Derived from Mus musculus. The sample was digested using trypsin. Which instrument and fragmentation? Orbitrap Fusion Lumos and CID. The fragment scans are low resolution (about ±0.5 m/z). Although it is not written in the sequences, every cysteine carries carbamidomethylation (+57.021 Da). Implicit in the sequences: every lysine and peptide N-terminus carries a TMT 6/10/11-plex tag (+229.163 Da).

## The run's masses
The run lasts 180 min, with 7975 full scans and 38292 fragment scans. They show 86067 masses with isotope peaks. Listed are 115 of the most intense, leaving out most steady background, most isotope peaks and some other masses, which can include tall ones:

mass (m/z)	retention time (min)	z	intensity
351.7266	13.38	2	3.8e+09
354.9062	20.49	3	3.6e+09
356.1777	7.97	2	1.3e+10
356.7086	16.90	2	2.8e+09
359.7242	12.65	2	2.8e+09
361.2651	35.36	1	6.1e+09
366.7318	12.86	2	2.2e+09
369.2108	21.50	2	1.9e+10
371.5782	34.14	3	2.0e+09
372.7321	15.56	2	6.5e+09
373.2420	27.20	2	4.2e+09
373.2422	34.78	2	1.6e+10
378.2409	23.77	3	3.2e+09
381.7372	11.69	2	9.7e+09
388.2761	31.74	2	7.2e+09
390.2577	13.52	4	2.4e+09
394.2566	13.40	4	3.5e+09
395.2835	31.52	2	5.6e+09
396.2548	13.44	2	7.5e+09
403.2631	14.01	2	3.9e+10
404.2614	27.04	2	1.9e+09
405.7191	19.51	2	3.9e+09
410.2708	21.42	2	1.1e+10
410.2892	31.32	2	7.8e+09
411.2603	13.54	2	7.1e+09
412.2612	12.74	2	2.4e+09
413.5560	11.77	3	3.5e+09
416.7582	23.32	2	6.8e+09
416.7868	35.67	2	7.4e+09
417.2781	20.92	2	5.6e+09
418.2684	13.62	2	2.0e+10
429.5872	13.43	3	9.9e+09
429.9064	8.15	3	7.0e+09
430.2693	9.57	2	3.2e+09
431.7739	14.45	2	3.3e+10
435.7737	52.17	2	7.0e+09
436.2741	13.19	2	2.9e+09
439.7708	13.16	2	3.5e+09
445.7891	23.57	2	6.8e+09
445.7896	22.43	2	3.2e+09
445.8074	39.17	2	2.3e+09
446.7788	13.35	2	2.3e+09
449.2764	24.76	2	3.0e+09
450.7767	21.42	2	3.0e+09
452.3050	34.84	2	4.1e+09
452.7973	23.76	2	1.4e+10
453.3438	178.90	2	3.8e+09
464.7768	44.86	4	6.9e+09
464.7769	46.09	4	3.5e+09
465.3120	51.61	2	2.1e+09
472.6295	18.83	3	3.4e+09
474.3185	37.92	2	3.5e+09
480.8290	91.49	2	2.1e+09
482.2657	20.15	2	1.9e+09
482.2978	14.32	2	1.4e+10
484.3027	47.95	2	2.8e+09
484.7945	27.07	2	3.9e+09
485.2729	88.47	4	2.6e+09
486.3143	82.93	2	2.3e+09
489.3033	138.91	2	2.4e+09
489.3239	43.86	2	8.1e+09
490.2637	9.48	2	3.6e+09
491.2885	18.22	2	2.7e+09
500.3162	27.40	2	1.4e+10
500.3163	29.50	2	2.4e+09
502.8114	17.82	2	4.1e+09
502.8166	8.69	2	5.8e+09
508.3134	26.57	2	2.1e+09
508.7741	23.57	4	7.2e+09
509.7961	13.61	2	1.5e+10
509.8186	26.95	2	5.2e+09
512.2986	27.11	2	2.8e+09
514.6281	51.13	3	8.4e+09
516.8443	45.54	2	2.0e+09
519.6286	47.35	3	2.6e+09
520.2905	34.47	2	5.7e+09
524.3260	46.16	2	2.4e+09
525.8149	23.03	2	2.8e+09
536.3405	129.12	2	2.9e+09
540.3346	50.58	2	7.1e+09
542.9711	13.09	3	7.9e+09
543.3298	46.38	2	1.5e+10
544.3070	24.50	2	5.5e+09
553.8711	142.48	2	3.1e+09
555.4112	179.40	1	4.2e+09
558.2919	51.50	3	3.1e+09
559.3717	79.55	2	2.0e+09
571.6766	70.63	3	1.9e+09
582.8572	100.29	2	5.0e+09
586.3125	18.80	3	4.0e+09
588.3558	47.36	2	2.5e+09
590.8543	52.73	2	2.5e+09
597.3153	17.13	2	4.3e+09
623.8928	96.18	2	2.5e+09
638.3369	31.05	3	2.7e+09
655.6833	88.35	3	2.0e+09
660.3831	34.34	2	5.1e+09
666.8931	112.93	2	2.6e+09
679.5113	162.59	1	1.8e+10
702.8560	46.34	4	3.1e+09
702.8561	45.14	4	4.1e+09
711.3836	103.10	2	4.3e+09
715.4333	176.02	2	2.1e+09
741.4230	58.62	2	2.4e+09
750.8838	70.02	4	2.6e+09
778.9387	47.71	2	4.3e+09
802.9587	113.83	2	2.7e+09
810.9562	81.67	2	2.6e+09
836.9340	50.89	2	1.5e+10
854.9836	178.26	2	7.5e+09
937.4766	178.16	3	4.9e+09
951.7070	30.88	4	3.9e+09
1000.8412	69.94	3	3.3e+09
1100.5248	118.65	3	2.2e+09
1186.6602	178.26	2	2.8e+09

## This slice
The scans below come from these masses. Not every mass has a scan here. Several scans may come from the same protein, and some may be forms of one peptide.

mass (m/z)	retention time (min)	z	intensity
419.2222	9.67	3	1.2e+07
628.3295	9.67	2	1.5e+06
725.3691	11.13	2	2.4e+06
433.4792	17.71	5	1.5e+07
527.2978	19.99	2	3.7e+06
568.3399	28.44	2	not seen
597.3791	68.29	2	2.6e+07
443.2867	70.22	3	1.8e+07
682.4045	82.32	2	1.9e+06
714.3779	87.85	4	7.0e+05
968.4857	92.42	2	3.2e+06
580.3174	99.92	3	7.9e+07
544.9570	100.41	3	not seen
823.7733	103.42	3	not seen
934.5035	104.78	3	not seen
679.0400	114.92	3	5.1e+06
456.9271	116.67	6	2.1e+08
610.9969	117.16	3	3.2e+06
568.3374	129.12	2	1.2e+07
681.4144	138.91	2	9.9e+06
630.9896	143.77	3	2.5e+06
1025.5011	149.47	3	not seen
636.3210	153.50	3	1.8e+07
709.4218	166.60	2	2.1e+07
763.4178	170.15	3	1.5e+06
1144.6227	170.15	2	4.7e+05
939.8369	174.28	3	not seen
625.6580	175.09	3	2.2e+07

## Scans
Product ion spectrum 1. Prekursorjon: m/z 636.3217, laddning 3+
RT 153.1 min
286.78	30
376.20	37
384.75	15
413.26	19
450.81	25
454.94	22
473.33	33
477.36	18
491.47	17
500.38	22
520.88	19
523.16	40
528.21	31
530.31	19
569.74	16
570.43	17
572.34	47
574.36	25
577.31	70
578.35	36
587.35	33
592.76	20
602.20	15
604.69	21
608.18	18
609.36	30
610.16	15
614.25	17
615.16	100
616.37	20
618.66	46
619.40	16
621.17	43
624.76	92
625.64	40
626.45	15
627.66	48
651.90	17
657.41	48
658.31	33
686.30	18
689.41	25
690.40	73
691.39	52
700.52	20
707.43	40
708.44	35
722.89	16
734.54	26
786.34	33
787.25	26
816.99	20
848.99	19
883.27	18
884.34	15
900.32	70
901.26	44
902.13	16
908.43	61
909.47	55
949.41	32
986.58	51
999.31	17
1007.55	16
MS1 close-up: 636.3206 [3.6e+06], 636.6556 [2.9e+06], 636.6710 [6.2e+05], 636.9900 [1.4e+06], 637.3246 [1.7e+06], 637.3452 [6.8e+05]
Peak assignments:
- y3, 413.26
- y4, 528.21
- y5, 657.41
- y6, 786.34
- y7, 900.32
- y7++, 450.81
- y8, 999.31
- y8++, 500.38
- y9++, 609.36
- b3, 577.31
- b5, 908.43
- b6, 1007.55
- y6-H2O++, 384.75
- y7-NH3, 883.27
- b4 or b9++, 690.40
- y7 isotope, 901.26
Matches:
#1 SFLIW[Dioxidation]VNEEDHTR	fairly confident
Protein: Creatine kinase U-type, mitochondrial (Ckmt1, P30275)

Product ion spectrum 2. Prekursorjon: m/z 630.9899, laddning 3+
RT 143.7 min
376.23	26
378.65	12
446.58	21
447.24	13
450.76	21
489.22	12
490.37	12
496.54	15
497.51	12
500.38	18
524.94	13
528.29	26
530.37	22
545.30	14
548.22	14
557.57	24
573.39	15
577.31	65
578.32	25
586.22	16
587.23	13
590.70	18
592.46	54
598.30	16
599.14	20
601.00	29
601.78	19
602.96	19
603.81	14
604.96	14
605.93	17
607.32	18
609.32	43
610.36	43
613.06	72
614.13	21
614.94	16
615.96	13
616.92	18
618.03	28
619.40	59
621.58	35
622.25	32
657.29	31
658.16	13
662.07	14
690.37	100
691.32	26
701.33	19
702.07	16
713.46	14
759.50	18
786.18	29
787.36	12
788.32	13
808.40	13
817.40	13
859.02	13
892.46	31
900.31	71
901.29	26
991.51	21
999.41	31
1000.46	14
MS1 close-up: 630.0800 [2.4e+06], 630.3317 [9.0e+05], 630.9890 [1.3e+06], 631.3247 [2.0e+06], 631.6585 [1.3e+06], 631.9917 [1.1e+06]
Compared with scan 1, the neutral mass is about 16.00 Da lighter. Recurring here: that scan's b3, y4, y5, y7, y7++, y8 and y8++. Moved by the same mass: that scan's b5 to 892.46, b6 to 991.51.
Peak assignments:
- y4, 528.29
- y5, 657.29
- y7, 900.31
- y7++, 450.76
- y8, 999.41
- y8++, 500.38
- b3, 577.31
- b4, 690.37
- b5, 892.46
- b6, 991.51
- b6++, 496.54
- b8++, 618.03
- b11++, 808.40
- b12++, 859.02
- b3 isotope, 578.32
- y5 isotope, 658.16
- b4 isotope, 691.32
- y7 isotope, 901.29
- y8 isotope, 1000.46
Matches:
#1 SFLIW[Oxidation]VNEEDHTR	fairly confident
Protein: Creatine kinase U-type, mitochondrial (Ckmt1, P30275)

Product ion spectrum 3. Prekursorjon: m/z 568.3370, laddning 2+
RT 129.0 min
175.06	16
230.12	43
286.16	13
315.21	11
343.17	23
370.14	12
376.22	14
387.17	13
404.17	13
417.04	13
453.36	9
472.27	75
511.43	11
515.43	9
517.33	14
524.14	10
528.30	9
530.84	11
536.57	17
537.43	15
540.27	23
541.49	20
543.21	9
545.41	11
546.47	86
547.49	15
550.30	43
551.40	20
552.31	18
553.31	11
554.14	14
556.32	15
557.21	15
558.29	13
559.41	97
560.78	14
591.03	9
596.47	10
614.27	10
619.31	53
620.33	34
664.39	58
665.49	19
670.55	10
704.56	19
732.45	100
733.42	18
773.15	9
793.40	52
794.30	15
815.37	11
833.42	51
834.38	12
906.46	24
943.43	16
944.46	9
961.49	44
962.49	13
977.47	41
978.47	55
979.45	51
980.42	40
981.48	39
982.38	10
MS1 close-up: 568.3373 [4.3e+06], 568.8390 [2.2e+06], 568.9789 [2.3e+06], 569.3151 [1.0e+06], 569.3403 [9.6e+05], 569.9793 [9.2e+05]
Peak assignments:
- y1, 175.06
- y3, 404.17
- y4, 517.33
- y5, 664.39
- y6, 793.40
- b1, 343.17
- b2, 472.27
- b3, 619.31
- b4, 732.45
- b5, 833.42
- b6, 961.49
- y2-NH3, 286.16
- y3-NH3, 387.17
- b5-H2O, 815.37
- b6-H2O, 943.43
- a1, 315.21
- p-H2O++, 559.41
- y5 isotope, 665.49
- b4 isotope, 733.42
- y6 isotope, 794.30
- b5 isotope, 834.38
- b6 isotope, 962.49
Matches:
#1 LEFITQR	confident
Protein: Macrophage colony-stimulating factor 1 receptor (Csf1r, P09581)

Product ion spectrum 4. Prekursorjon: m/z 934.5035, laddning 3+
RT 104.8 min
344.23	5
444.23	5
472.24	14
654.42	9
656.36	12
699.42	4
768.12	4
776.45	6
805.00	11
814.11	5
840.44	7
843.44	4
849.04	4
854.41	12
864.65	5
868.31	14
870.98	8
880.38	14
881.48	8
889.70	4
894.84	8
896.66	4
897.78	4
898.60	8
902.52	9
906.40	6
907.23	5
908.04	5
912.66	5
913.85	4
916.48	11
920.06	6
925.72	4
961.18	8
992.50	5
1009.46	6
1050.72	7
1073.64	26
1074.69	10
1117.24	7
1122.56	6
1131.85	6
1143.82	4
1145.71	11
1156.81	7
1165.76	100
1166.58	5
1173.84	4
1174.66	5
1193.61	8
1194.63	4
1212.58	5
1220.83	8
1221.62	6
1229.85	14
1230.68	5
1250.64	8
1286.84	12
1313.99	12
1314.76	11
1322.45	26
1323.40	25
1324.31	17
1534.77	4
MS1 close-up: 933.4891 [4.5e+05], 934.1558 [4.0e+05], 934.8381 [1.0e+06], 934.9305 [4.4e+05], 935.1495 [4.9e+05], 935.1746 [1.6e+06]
Peak assignments:
- y6, 654.42
- y14++, 699.42
- y16++, 776.45
- y17++, 805.00
- y18++, 840.44
- y23++, 1073.64
- y24++, 1117.24
- y25++, 1165.76
- b1, 344.23
- b2, 472.24
- b4, 656.36
- b8, 1009.46
- b9, 1122.56
- b10, 1193.61
- b11, 1250.64
- b23++, 1173.84
- b26++, 1313.99
- y16-NH3, 1534.77
- a2, 444.23
- b18-H2O++ or y20-H2O++, 916.48
- y21++ or b19++, 961.18
- b10 isotope, 1194.63
Matches:
#1 NQPSPQAGLAGPGPAGYGAARPTIPAR	confident
Protein: Synaptojanin-1 (Synj1, Q8CHC4)

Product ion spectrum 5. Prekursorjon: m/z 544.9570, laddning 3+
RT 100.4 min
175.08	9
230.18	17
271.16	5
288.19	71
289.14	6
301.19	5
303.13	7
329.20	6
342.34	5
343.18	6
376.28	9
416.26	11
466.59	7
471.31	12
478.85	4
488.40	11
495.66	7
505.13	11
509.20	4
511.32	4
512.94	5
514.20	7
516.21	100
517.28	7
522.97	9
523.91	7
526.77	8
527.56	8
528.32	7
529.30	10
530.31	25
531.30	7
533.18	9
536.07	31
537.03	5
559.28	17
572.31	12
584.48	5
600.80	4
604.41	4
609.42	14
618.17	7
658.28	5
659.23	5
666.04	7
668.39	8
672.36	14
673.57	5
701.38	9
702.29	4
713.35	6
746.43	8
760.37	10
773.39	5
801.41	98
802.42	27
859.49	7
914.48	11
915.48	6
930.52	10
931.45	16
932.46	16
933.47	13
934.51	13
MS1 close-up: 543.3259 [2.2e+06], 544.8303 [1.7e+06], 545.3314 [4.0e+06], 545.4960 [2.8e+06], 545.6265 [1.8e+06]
Peak assignments:
- y1, 175.08
- y2, 303.13
- y3, 416.26
- y4, 529.30
- y5, 658.28
- b1, 343.18
- b2, 471.31
- b3, 572.31
- b4, 701.38
- b6++, 488.40
- b8++, 609.42
- y4-H2O, 511.32
- y6-NH3, 801.41
- y7-H2O, 914.48
- b4 isotope, 702.29
- y6-NH3 isotope, 802.42
- y7-H2O isotope, 915.48
Matches:
#1 LQTENCELLQR	confident
Protein: General vesicular transport factor p115 (Uso1, Q9Z1Z0)

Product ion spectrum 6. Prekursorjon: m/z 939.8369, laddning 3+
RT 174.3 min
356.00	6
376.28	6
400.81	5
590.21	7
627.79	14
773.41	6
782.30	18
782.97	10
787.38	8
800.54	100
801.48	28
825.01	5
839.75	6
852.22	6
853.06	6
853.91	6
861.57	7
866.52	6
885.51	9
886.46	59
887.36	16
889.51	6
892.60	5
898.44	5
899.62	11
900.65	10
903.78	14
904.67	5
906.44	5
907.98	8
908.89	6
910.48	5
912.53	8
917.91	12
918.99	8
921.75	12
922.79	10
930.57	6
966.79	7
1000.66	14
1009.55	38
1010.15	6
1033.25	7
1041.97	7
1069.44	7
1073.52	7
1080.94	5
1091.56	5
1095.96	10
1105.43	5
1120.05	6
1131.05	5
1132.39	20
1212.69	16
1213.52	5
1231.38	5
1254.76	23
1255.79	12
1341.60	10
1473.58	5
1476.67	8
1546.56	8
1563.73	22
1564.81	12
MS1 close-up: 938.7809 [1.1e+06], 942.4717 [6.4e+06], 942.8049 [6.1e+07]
Peak assignments:
- y1, 376.28
- y5, 800.54
- y5++, 400.81
- y6, 899.62
- y9, 1254.76
- y9++, 627.79
- b5, 787.38
- b6, 886.46
- b11, 1476.67
- b12, 1563.73
- b12++, 782.30
- b16++, 1009.55
- b12-H2O++, 773.41
- b16-H2O++, 1000.66
- b20-H2O++, 1212.69
- y5 isotope, 801.48
- b6 isotope, 887.36
- y9 isotope, 1255.79
- b12 isotope, 1564.81
Matches:
#1 SEVELVSNNM[Oxidation]QSPEEVPITLK	fairly confident
Protein: Dipeptidase 1 (Dpep1, P31428)

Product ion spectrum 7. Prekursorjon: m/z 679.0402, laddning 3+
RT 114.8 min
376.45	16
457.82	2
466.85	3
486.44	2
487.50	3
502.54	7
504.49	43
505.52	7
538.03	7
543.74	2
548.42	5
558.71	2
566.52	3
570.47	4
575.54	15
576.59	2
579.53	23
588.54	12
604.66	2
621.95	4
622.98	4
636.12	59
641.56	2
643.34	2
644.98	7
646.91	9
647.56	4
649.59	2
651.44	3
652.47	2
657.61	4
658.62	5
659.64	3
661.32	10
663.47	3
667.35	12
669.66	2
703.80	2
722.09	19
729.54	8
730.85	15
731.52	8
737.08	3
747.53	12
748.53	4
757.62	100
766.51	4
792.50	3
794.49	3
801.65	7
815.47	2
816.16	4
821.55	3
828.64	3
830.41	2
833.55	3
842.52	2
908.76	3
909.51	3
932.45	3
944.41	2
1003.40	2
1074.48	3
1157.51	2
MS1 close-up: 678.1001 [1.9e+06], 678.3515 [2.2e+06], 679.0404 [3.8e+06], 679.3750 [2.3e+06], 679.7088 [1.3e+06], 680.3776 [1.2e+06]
Peak assignments:
- y1, 376.45
- y2, 504.49
- y3, 575.54
- y5, 747.53
- b6, 833.55
- b7, 932.45
- b10++, 588.54
- b13++, 730.85
- y4-H2O, 658.62
- b6-H2O, 815.47
- b10-H2O++, 579.53
- b11-H2O++, 636.12
- b13-H2O++, 722.09
- b14-H2O++, 757.62
- y2 isotope, 505.52
- y3 isotope, 576.59
- y5 isotope, 748.53
Matches:
#1 GSEQDSVAATLATAQK	confident
Protein: Coiled-coil and C2 domain-containing protein 1B (Cc2d1b, Q8BRN9)

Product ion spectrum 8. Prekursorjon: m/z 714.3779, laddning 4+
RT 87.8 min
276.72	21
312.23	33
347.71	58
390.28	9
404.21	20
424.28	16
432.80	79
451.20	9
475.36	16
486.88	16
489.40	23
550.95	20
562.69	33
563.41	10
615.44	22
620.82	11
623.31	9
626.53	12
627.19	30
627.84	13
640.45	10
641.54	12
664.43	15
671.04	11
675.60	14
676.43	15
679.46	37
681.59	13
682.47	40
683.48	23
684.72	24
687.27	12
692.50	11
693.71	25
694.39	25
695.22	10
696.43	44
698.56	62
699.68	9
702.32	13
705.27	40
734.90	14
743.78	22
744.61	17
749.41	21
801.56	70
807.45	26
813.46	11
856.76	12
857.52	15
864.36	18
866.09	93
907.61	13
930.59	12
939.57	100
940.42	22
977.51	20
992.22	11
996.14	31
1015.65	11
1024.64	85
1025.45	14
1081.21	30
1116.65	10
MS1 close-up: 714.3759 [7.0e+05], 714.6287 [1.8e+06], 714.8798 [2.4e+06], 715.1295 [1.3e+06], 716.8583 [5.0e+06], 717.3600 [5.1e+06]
Peak assignments:
- y6++, 486.88
- y7++, 550.95
- y8++, 615.44
- y9++, 679.46
- y10++, 743.78
- y11++, 801.56
- y12++, 866.09
- y13++, 939.57
- y14++, 996.14
- y15++, 1024.64
- y16++, 1081.21
- y17++, 1116.65
- b2, 424.28
- b3++, 276.72
- b4, 623.31
- b4++, 312.23
- b5, 694.39
- b5++, 347.71
- b6, 807.45
- b6++, 404.21
- b7, 864.36
- b7++, 432.80
- b8++, 489.40
- b9++, 562.69
- b10++, 627.19
- b11++, 684.72
- b12++, 749.41
- b13++, 813.46
- b8 or b16++, 977.51
- b5 isotope, 695.22
Matches:
#1 GHQAALGLM[Oxidation]EDEQEQAQQLRK	confident
Protein: Secernin-2 (Scrn2, Q8VCA8)

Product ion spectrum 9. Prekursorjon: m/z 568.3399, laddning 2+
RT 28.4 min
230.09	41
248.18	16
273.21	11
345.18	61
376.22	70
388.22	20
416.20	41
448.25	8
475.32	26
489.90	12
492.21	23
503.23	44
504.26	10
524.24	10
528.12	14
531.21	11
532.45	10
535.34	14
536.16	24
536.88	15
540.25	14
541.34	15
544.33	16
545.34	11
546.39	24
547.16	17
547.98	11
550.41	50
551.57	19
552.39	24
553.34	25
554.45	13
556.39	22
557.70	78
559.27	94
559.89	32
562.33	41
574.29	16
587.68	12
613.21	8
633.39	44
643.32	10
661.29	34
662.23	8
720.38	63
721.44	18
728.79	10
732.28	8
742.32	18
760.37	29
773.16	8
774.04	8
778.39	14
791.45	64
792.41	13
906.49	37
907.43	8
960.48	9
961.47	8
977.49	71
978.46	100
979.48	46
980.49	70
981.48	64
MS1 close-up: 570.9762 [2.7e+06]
Peak assignments:
- y1, 376.22
- y2, 475.32
- y3, 562.33
- y4, 633.39
- y5, 720.38
- y6, 791.45
- b1, 345.18
- b2, 416.20
- b3, 503.23
- b4, 574.29
- b5, 661.29
- b6, 760.37
- y3-H2O, 544.33
- b5-H2O, 643.32
- b6-H2O, 742.32
- a2, 388.22
- a6, 732.28
- p-H2O++, 559.27
- b3 isotope, 504.26
- b5 isotope, 662.23
- y5 isotope, 721.44
- y6 isotope, 792.41
Matches:
#1 DASASVK	confident
Protein: Spliceosome-associated protein CWC27 homolog (Cwc27, Q3TKY6)

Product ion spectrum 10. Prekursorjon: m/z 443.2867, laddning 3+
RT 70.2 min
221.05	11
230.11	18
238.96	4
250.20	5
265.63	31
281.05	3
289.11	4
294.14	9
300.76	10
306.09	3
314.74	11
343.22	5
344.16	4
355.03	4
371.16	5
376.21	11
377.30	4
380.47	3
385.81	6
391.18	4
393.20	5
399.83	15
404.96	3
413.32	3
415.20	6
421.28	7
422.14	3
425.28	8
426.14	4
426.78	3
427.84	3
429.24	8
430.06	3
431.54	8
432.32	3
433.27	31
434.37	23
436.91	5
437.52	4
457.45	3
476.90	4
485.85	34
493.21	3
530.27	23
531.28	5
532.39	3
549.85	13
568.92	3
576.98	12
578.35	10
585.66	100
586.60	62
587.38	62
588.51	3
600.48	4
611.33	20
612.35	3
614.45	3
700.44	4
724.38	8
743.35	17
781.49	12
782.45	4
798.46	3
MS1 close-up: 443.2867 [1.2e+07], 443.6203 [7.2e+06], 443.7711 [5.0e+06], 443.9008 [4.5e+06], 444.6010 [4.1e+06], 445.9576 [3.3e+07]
Peak assignments:
- y1, 376.21
- y2, 433.27
- y3, 530.27
- y3++, 265.63
- y4, 587.38
- y4++, 294.14
- y5, 700.44
- b1, 343.22
- b3++, 314.74
- b5, 798.46
- b5++, 399.83
- b3-NH3, 611.33
- y3 isotope, 531.28
- y4 isotope, 588.51
- b3-NH3 isotope, 612.35
Matches:
#1 LRELGPGK	confident
Protein: Agrin (Agrn, A2ASQ1)

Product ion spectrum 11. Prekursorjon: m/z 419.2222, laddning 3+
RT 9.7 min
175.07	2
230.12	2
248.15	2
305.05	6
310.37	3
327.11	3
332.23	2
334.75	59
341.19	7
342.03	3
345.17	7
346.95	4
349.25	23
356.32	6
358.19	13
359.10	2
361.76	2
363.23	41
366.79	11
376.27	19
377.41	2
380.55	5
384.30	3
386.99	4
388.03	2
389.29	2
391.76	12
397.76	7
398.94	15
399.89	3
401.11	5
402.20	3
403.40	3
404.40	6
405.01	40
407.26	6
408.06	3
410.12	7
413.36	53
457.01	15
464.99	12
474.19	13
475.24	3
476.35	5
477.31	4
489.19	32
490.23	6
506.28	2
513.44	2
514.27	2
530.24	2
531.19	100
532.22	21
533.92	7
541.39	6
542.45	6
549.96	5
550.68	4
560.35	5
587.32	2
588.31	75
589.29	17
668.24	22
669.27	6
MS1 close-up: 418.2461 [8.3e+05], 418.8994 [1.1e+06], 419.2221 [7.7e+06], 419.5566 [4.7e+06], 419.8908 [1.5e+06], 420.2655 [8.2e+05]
Peak assignments:
- y1, 175.07
- y4, 474.19
- y5, 531.19
- y6, 668.24
- y6++, 334.75
- b1, 358.19
- b2, 489.19
- b3, 588.31
- b4++, 363.23
- b5++, 391.76
- p-H2O+++, 413.36
- b1 isotope, 359.10
- y4 isotope, 475.24
- b2 isotope, 490.23
- y5 isotope, 532.22
- b3 isotope, 589.29
- y6 isotope, 669.27
Matches:
#1 QMVHGGNQR	confident
Protein: Nesprin-1 (Syne1, Q6ZWR6)

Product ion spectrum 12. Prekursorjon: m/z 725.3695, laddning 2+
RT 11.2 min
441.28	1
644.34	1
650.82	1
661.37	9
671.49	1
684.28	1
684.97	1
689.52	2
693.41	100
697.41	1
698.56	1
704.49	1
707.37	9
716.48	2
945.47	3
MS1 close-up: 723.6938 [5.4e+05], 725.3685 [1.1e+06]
Peak assignments:
- y9, 945.47
Matches:
#1 M[Oxidation]QPQASATSQR	tentative
Protein: Isoform 2 of SLAIN motif-containing protein 2 (Slain2, Q8CI08-2), if the peptide is right

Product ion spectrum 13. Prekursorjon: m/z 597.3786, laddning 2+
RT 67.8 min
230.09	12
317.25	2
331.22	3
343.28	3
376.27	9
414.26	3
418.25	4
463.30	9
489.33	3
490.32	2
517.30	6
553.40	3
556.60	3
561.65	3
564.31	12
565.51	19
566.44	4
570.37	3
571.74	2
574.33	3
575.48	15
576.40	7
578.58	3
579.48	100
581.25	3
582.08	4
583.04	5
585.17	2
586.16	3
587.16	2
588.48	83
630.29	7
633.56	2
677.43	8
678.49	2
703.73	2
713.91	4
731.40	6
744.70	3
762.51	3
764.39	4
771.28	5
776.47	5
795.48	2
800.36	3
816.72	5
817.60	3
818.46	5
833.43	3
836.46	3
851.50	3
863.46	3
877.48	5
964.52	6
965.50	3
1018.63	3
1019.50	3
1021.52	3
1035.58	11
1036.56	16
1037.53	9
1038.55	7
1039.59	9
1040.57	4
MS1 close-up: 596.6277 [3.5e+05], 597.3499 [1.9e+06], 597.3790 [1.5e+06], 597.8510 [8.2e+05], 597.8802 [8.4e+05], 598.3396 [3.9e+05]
Peak assignments:
- y1, 376.27
- y2, 463.30
- y3, 564.31
- y4, 677.43
- y5, 764.39
- y6, 851.50
- b1, 343.28
- b3, 517.30
- b4, 630.29
- b5, 731.40
- b6, 818.46
- y6-H2O, 833.43
- b6-H2O, 800.36
- a3, 489.33
- p-H2O++, 588.48
- y4 isotope, 678.49
Matches:
#1 LSSLTSK	confident
Protein: IgM heavy chain variable region (K7TH43)

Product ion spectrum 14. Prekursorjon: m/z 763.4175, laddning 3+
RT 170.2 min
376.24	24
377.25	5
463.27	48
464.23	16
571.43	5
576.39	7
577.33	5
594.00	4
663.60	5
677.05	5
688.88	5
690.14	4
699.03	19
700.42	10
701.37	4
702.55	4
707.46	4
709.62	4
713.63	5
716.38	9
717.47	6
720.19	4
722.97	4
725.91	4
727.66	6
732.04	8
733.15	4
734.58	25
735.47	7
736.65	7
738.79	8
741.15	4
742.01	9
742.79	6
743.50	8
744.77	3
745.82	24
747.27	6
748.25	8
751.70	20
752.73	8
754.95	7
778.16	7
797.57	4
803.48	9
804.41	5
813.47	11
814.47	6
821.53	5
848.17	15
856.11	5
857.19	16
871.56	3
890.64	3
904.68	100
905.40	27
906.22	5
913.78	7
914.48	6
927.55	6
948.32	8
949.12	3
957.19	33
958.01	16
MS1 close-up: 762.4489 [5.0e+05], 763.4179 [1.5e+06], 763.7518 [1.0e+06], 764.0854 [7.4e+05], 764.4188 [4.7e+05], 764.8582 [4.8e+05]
Peak assignments:
- y1, 376.24
- y2, 463.27
- y3, 576.39
- y6, 821.53
- b3, 571.43
- b4, 700.42
- b5, 813.47
- b7, 927.55
- b12++, 699.03
- b16++, 857.19
- b18++, 957.19
- y5-H2O, 716.38
- y6-H2O, 803.48
- b16-H2O++, 848.17
- b17-H2O++, 904.68
- b13++ or y5, 734.58
- y1 isotope, 377.25
- y2 isotope, 464.23
- b4 isotope, 701.37
- b5 isotope, 814.47
Matches:
#1 DILELGGPEGDAASGTISK	confident
Protein: DNA methyltransferase 1-associated protein 1 (Dmap1, Q9JI44)

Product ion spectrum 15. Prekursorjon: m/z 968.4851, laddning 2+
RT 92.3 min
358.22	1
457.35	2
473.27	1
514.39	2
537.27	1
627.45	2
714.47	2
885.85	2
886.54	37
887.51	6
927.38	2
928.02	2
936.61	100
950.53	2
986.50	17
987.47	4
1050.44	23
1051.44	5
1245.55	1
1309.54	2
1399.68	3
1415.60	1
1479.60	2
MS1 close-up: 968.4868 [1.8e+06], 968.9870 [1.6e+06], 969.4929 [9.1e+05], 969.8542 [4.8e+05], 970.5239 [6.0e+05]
Peak assignments:
- y4, 537.27
- y9, 1050.44
- b2, 358.22
- b3, 457.35
- b4, 514.39
- b5, 627.45
- b6, 714.47
- b8, 886.54
- b13, 1399.68
- b8 isotope, 887.51
- y9 isotope, 1051.44
Matches:
#1 GAVGLSGDPSSLESQM[Oxidation]R	fairly confident
Protein: Nesprin-1 (Syne1, Q6ZWR6)

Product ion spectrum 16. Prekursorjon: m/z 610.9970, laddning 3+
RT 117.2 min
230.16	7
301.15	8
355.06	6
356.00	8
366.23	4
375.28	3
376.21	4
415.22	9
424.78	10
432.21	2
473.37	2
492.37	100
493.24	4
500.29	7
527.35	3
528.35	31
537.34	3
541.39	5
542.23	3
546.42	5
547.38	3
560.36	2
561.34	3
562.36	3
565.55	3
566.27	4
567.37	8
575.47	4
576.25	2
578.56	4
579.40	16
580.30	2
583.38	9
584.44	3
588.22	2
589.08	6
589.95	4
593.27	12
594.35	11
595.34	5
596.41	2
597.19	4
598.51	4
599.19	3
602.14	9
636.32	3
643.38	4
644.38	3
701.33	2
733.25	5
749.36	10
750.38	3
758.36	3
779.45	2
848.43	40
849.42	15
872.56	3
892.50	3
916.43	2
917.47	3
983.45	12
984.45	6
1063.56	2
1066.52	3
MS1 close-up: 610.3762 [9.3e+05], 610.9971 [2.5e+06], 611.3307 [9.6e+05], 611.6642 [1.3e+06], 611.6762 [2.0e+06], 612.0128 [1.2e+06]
Peak assignments:
- y6, 701.33
- y7, 758.36
- y9, 983.45
- y9++, 492.37
- y11++, 598.51
- b1, 301.15
- b4, 636.32
- b5, 749.36
- b6, 848.43
- b6++, 424.78
- b8-H2O++, 528.35
- b5 isotope, 750.38
- b6 isotope, 849.42
- y9 isotope, 984.45
Matches:
#1 AM[Oxidation]STLVPQGGPVLCR	confident
Protein: Metastasis-associated protein MTA2 (Mta2, Q9R190)

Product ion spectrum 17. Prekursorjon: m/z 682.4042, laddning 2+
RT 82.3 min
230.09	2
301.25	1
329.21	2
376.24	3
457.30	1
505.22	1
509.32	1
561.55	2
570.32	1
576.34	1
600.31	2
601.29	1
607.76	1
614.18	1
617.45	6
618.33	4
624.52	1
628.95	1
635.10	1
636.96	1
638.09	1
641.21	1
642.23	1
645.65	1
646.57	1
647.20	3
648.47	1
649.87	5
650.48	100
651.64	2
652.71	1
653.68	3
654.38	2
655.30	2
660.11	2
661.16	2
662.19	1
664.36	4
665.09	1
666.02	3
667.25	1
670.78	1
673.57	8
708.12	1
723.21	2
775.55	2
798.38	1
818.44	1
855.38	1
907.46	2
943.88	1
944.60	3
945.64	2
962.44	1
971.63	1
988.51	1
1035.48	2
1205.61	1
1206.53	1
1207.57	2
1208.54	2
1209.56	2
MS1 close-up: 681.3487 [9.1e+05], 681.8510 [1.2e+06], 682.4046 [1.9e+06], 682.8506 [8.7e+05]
Peak assignments:
- y1, 376.24
- y4, 647.20
- p-H2O++, 673.57
Matches:
#1 VQLM[Oxidation]AAEK	fairly confident
Protein: E3 ubiquitin-protein ligase BRE1A (Rnf20, Q5DTM8)

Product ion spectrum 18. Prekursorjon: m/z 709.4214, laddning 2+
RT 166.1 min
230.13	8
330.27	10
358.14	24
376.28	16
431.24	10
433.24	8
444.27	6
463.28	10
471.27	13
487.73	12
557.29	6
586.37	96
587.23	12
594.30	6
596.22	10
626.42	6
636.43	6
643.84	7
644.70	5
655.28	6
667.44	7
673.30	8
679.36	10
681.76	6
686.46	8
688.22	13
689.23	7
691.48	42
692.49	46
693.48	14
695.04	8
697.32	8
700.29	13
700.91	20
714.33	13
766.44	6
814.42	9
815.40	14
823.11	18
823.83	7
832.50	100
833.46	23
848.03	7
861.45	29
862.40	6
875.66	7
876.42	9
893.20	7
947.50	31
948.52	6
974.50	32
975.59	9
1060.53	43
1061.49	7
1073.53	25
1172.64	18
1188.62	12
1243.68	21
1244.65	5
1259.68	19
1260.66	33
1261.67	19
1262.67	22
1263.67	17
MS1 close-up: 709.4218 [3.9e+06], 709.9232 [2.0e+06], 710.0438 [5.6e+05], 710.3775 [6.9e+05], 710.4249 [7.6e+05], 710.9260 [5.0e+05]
Peak assignments:
- y4, 444.27
- y5, 557.29
- y7, 832.50
- y8, 947.50
- y9, 1060.53
- b1, 358.14
- b2, 471.27
- b3, 586.37
- b4, 714.33
- b5, 861.45
- b6, 974.50
- b7, 1073.53
- b8, 1172.64
- b9, 1243.68
- y7-H2O, 814.42
- y7-NH3, 815.40
- b4-NH3, 697.32
- a1, 330.27
- p-H2O++, 700.29
- b3 isotope, 587.23
- y7 isotope, 833.46
- b5 isotope, 862.40
- y8 isotope, 948.52
- b6 isotope, 975.59
- y9 isotope, 1061.49
- b9 isotope, 1244.65
Matches:
#1 QIDQFLVVAR	confident
Protein: Metastasis-associated protein MTA2 (Mta2, Q9R190) (or a close relative)

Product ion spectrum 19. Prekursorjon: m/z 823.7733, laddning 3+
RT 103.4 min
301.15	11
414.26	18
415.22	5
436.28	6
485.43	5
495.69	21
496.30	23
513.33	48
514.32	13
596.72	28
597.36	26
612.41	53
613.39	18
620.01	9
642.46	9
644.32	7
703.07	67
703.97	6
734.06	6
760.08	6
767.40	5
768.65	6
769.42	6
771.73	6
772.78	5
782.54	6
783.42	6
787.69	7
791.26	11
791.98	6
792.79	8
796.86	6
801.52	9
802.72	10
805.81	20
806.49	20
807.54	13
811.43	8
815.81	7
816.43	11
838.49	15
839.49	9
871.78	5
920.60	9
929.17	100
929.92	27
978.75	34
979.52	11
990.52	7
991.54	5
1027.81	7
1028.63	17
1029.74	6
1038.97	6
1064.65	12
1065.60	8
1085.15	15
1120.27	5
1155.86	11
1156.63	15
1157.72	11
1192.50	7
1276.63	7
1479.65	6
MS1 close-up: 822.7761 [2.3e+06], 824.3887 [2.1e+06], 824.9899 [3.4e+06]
Peak assignments:
- y6, 990.52
- y6++, 495.69
- y8, 1192.50
- y8++, 596.72
- y10++, 703.07
- y11++, 767.40
- y12++, 815.81
- y14++, 929.17
- y15++, 978.75
- b1, 301.15
- b2, 414.26
- b3, 513.33
- b4, 612.41
- b6, 838.49
- b8, 1064.65
- b10, 1276.63
- y3-NH3, 644.32
- a3, 485.43
- b2 isotope, 415.22
- b4 isotope, 613.39
- b6 isotope, 839.49
- y6 isotope, 991.54
- b8 isotope, 1065.60
Matches:
#1 ALVVPEPEPDSDSNQERK selected as M+1	confident
Protein: E3 ubiquitin-protein ligase BRE1A (Rnf20, Q5DTM8)

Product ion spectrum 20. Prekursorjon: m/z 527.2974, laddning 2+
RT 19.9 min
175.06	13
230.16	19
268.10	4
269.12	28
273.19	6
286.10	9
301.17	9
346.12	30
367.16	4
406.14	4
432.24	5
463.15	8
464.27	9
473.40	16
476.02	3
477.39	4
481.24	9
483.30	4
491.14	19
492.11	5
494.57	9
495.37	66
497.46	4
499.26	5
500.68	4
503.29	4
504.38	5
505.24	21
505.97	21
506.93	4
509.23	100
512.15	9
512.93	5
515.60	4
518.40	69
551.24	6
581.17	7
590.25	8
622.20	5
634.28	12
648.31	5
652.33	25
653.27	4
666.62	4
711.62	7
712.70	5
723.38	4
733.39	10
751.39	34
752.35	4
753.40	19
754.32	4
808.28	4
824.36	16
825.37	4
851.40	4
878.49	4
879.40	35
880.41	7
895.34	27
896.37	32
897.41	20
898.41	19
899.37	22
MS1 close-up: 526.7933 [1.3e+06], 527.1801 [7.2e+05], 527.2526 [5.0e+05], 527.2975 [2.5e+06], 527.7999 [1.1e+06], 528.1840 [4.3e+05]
Peak assignments:
- y1, 175.06
- y4, 503.29
- y5, 590.25
- y6, 753.40
- b1, 301.17
- b2, 464.27
- b3, 551.24
- b4, 652.33
- b5, 751.39
- b6, 879.40
- y2-NH3, 286.10
- b4-H2O, 634.28
- b5-H2O, 733.39
- a1, 273.19
- a5, 723.38
- p-H2O++, 518.40
- b4 isotope, 653.27
- b5 isotope, 752.35
- y6 isotope, 754.32
- b6 isotope, 880.41
Matches:
#1 AYSTVQR	confident
Protein: Protein RIC-3 (Ric3, Q8BPM6)

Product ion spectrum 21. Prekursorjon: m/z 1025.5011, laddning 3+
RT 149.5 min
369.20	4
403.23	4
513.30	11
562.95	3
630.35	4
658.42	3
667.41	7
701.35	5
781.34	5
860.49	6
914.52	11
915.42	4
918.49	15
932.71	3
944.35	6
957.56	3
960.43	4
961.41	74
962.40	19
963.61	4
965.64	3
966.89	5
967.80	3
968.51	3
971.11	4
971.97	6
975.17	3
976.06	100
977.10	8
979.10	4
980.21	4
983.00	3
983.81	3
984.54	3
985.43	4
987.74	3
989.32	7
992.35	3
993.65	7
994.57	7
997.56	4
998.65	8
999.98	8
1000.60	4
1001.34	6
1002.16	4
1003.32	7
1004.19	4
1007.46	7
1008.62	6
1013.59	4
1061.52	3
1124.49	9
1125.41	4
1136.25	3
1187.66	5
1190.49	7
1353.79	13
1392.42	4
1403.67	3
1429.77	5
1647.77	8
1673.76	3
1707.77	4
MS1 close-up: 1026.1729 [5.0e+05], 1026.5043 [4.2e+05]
Peak assignments:
- y3, 369.20
- y6, 667.41
- y7, 781.34
- y9++, 513.30
- y10, 1124.49
- y16++, 944.35
- b4, 630.35
- b5, 701.35
- b8, 914.52
- b13, 1429.77
- b15, 1673.76
- b17++, 976.06
- b24++, 1353.79
- y9-H2O, 1007.46
- y17-H2O++, 999.98
- b17-H2O++, 966.89
- b8 isotope, 915.42
- y9-H2O isotope, 1008.62
- y10 isotope, 1125.41
Matches:
#1 SVLTAGGVSGEELDENYVPM[Oxidation]NPNSPPR	confident
Protein: GRB2-associated-binding protein 1 (Gab1, Q9QYY0)

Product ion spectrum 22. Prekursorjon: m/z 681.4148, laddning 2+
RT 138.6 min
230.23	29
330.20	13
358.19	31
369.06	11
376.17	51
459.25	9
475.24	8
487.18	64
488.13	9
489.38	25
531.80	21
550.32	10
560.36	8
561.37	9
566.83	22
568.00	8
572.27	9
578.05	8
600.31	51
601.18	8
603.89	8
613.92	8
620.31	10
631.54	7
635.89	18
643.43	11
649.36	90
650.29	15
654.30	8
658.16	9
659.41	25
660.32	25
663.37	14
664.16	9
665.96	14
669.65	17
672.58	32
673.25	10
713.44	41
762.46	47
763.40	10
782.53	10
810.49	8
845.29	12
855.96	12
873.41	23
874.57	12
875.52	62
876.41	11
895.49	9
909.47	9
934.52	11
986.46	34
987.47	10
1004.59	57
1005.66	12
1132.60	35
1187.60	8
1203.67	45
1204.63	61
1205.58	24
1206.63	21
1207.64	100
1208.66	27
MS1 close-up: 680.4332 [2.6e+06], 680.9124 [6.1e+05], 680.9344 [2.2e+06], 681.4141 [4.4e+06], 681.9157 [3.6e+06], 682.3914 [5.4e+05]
Peak assignments:
- y1, 376.17
- y2, 489.38
- y3, 649.36
- y4, 762.46
- y5, 875.52
- y6, 1004.59
- b1, 358.19
- b2, 487.18
- b3, 600.31
- b4, 713.44
- b5, 873.41
- b6, 986.46
- a1, 330.20
- a2, 459.25
- a3, 572.27
- p-H2O++, 672.58
- b2 isotope, 488.13
- b3 isotope, 601.18
- y3 isotope, 650.29
- y4 isotope, 763.40
- b5 isotope, 874.57
- y5 isotope, 876.41
- b6 isotope, 987.47
- y6 isotope, 1005.66
Matches:
#1 QELLCLK	confident
Protein: Keratin, type I cuticular Ha3-II (Krt33b, Q61897) (or a close relative)

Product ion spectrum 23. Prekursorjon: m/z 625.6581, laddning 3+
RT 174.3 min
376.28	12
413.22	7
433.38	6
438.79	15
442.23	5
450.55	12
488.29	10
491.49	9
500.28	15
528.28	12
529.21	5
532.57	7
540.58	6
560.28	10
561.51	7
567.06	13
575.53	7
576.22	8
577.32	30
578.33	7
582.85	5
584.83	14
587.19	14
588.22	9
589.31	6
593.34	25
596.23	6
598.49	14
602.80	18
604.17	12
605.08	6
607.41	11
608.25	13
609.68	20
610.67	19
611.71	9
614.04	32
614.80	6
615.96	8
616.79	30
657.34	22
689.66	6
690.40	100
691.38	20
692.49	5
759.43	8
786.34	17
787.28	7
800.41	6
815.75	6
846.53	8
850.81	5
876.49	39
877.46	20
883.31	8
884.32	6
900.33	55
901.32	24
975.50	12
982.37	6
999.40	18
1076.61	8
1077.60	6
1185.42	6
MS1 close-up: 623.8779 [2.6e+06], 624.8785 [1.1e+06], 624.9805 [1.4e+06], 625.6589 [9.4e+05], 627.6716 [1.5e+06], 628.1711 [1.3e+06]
Compared with scan 2, this peptide measures about 16.00 Da lighter. Recurring here: that scan's b3, b4, y4, y5, y7, y7++, y8 and y8++. Moved by the same mass, divided by the ion's charge: scan 2's b5 to 876.49, b6 to 975.50, b6++ to 488.29, b8++ to 609.68, b11++ to 800.41.
Peak assignments:
- y3, 413.22
- y4, 528.28
- y5, 657.34
- y6, 786.34
- y7, 900.33
- y7++, 450.55
- y8, 999.40
- y8++, 500.28
- y9, 1185.42
- y9++, 593.34
- b3, 577.32
- b4, 690.40
- b5, 876.49
- b6, 975.50
- b6++, 488.29
- b8++, 609.68
- b11++, 800.41
- b12++, 850.81
- y7-NH3, 883.31
- y8-NH3, 982.37
- y4 isotope, 529.21
- b3 isotope, 578.33
- b4 isotope, 691.38
- y6 isotope, 787.28
- b5 isotope, 877.46
- y7 isotope, 901.32
Matches:
#1 SFLIWVNEEDHTR	confident
Protein: Creatine kinase U-type, mitochondrial (Ckmt1, P30275)

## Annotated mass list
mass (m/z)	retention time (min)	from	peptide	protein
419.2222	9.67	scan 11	QMVHGGNQR	Syne1
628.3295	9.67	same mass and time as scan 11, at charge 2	QMVHGGNQR	Syne1
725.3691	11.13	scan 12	M[Oxidation]QPQASATSQR (uncertain)	Slain2, if the peptide is right
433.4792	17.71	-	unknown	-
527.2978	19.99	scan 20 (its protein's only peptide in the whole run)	AYSTVQR	Ric3 (rests on one peptide)
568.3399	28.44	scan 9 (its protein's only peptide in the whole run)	DASASVK	Cwc27 (rests on one peptide)
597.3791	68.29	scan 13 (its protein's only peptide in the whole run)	LSSLTSK	IgM heavy chain variable region (K7TH43) (rests on one peptide)
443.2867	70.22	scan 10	LRELGPGK	Agrn
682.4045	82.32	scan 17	VQLM[Oxidation]AAEK	Rnf20
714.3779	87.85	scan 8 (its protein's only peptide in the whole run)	GHQAALGLM[Oxidation]EDEQEQAQQLRK	Scrn2 (rests on one peptide)
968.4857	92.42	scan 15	GAVGLSGDPSSLESQM[Oxidation]R	Syne1
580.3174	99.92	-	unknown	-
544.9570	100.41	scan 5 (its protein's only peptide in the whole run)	LQTENCELLQR	Uso1 (rests on one peptide)
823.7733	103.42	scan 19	ALVVPEPEPDSDSNQERK selected as M+1	Rnf20
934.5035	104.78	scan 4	NQPSPQAGLAGPGPAGYGAARPTIPAR	Synj1
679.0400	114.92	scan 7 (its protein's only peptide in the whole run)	GSEQDSVAATLATAQK	Cc2d1b (rests on one peptide)
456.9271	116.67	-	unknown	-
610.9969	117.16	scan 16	AM[Oxidation]STLVPQGGPVLCR	Mta2
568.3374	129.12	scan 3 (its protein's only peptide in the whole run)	LEFITQR	Csf1r (rests on one peptide)
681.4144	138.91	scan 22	QELLCLK	Krt33b (or a close relative)
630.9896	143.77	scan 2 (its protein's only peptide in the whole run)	SFLIW[Oxidation]VNEEDHTR	Ckmt1 (rests on one peptide)
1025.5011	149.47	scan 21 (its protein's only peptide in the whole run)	SVLTAGGVSGEELDENYVPM[Oxidation]NPNSPPR	Gab1 (rests on one peptide)
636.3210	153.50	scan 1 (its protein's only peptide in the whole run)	SFLIW[Dioxidation]VNEEDHTR	Ckmt1 (rests on one peptide)
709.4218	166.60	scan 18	QIDQFLVVAR	Mta2 (or a close relative)
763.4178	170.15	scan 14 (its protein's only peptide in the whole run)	DILELGGPEGDAASGTISK	Dmap1 (rests on one peptide)
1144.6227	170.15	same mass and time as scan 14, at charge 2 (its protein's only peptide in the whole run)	DILELGGPEGDAASGTISK	Dmap1 (rests on one peptide)
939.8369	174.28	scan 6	SEVELVSNNM[Oxidation]QSPEEVPITLK	Dpep1
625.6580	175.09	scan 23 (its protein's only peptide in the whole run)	SFLIWVNEEDHTR	Ckmt1 (rests on one peptide)

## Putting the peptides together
- Scans 11 and 15: 2 peptides of Nesprin-1 (Syne1, Q6ZWR6). These scans cover residues 8083-8091 and 8323-8339 of its 8799 residues.
- Scans 16 and 18: 2 peptides of Metastasis-associated protein MTA2 (Mta2, Q9R190). These scans cover residues 189-198 and 248-262 of its 668 residues. 1 of the peptides could also come from a close relative.
- Scans 17 and 19: 2 peptides of E3 ubiquitin-protein ligase BRE1A (Rnf20, Q5DTM8). These scans cover residues 126-143 and 659-666 of its 973 residues.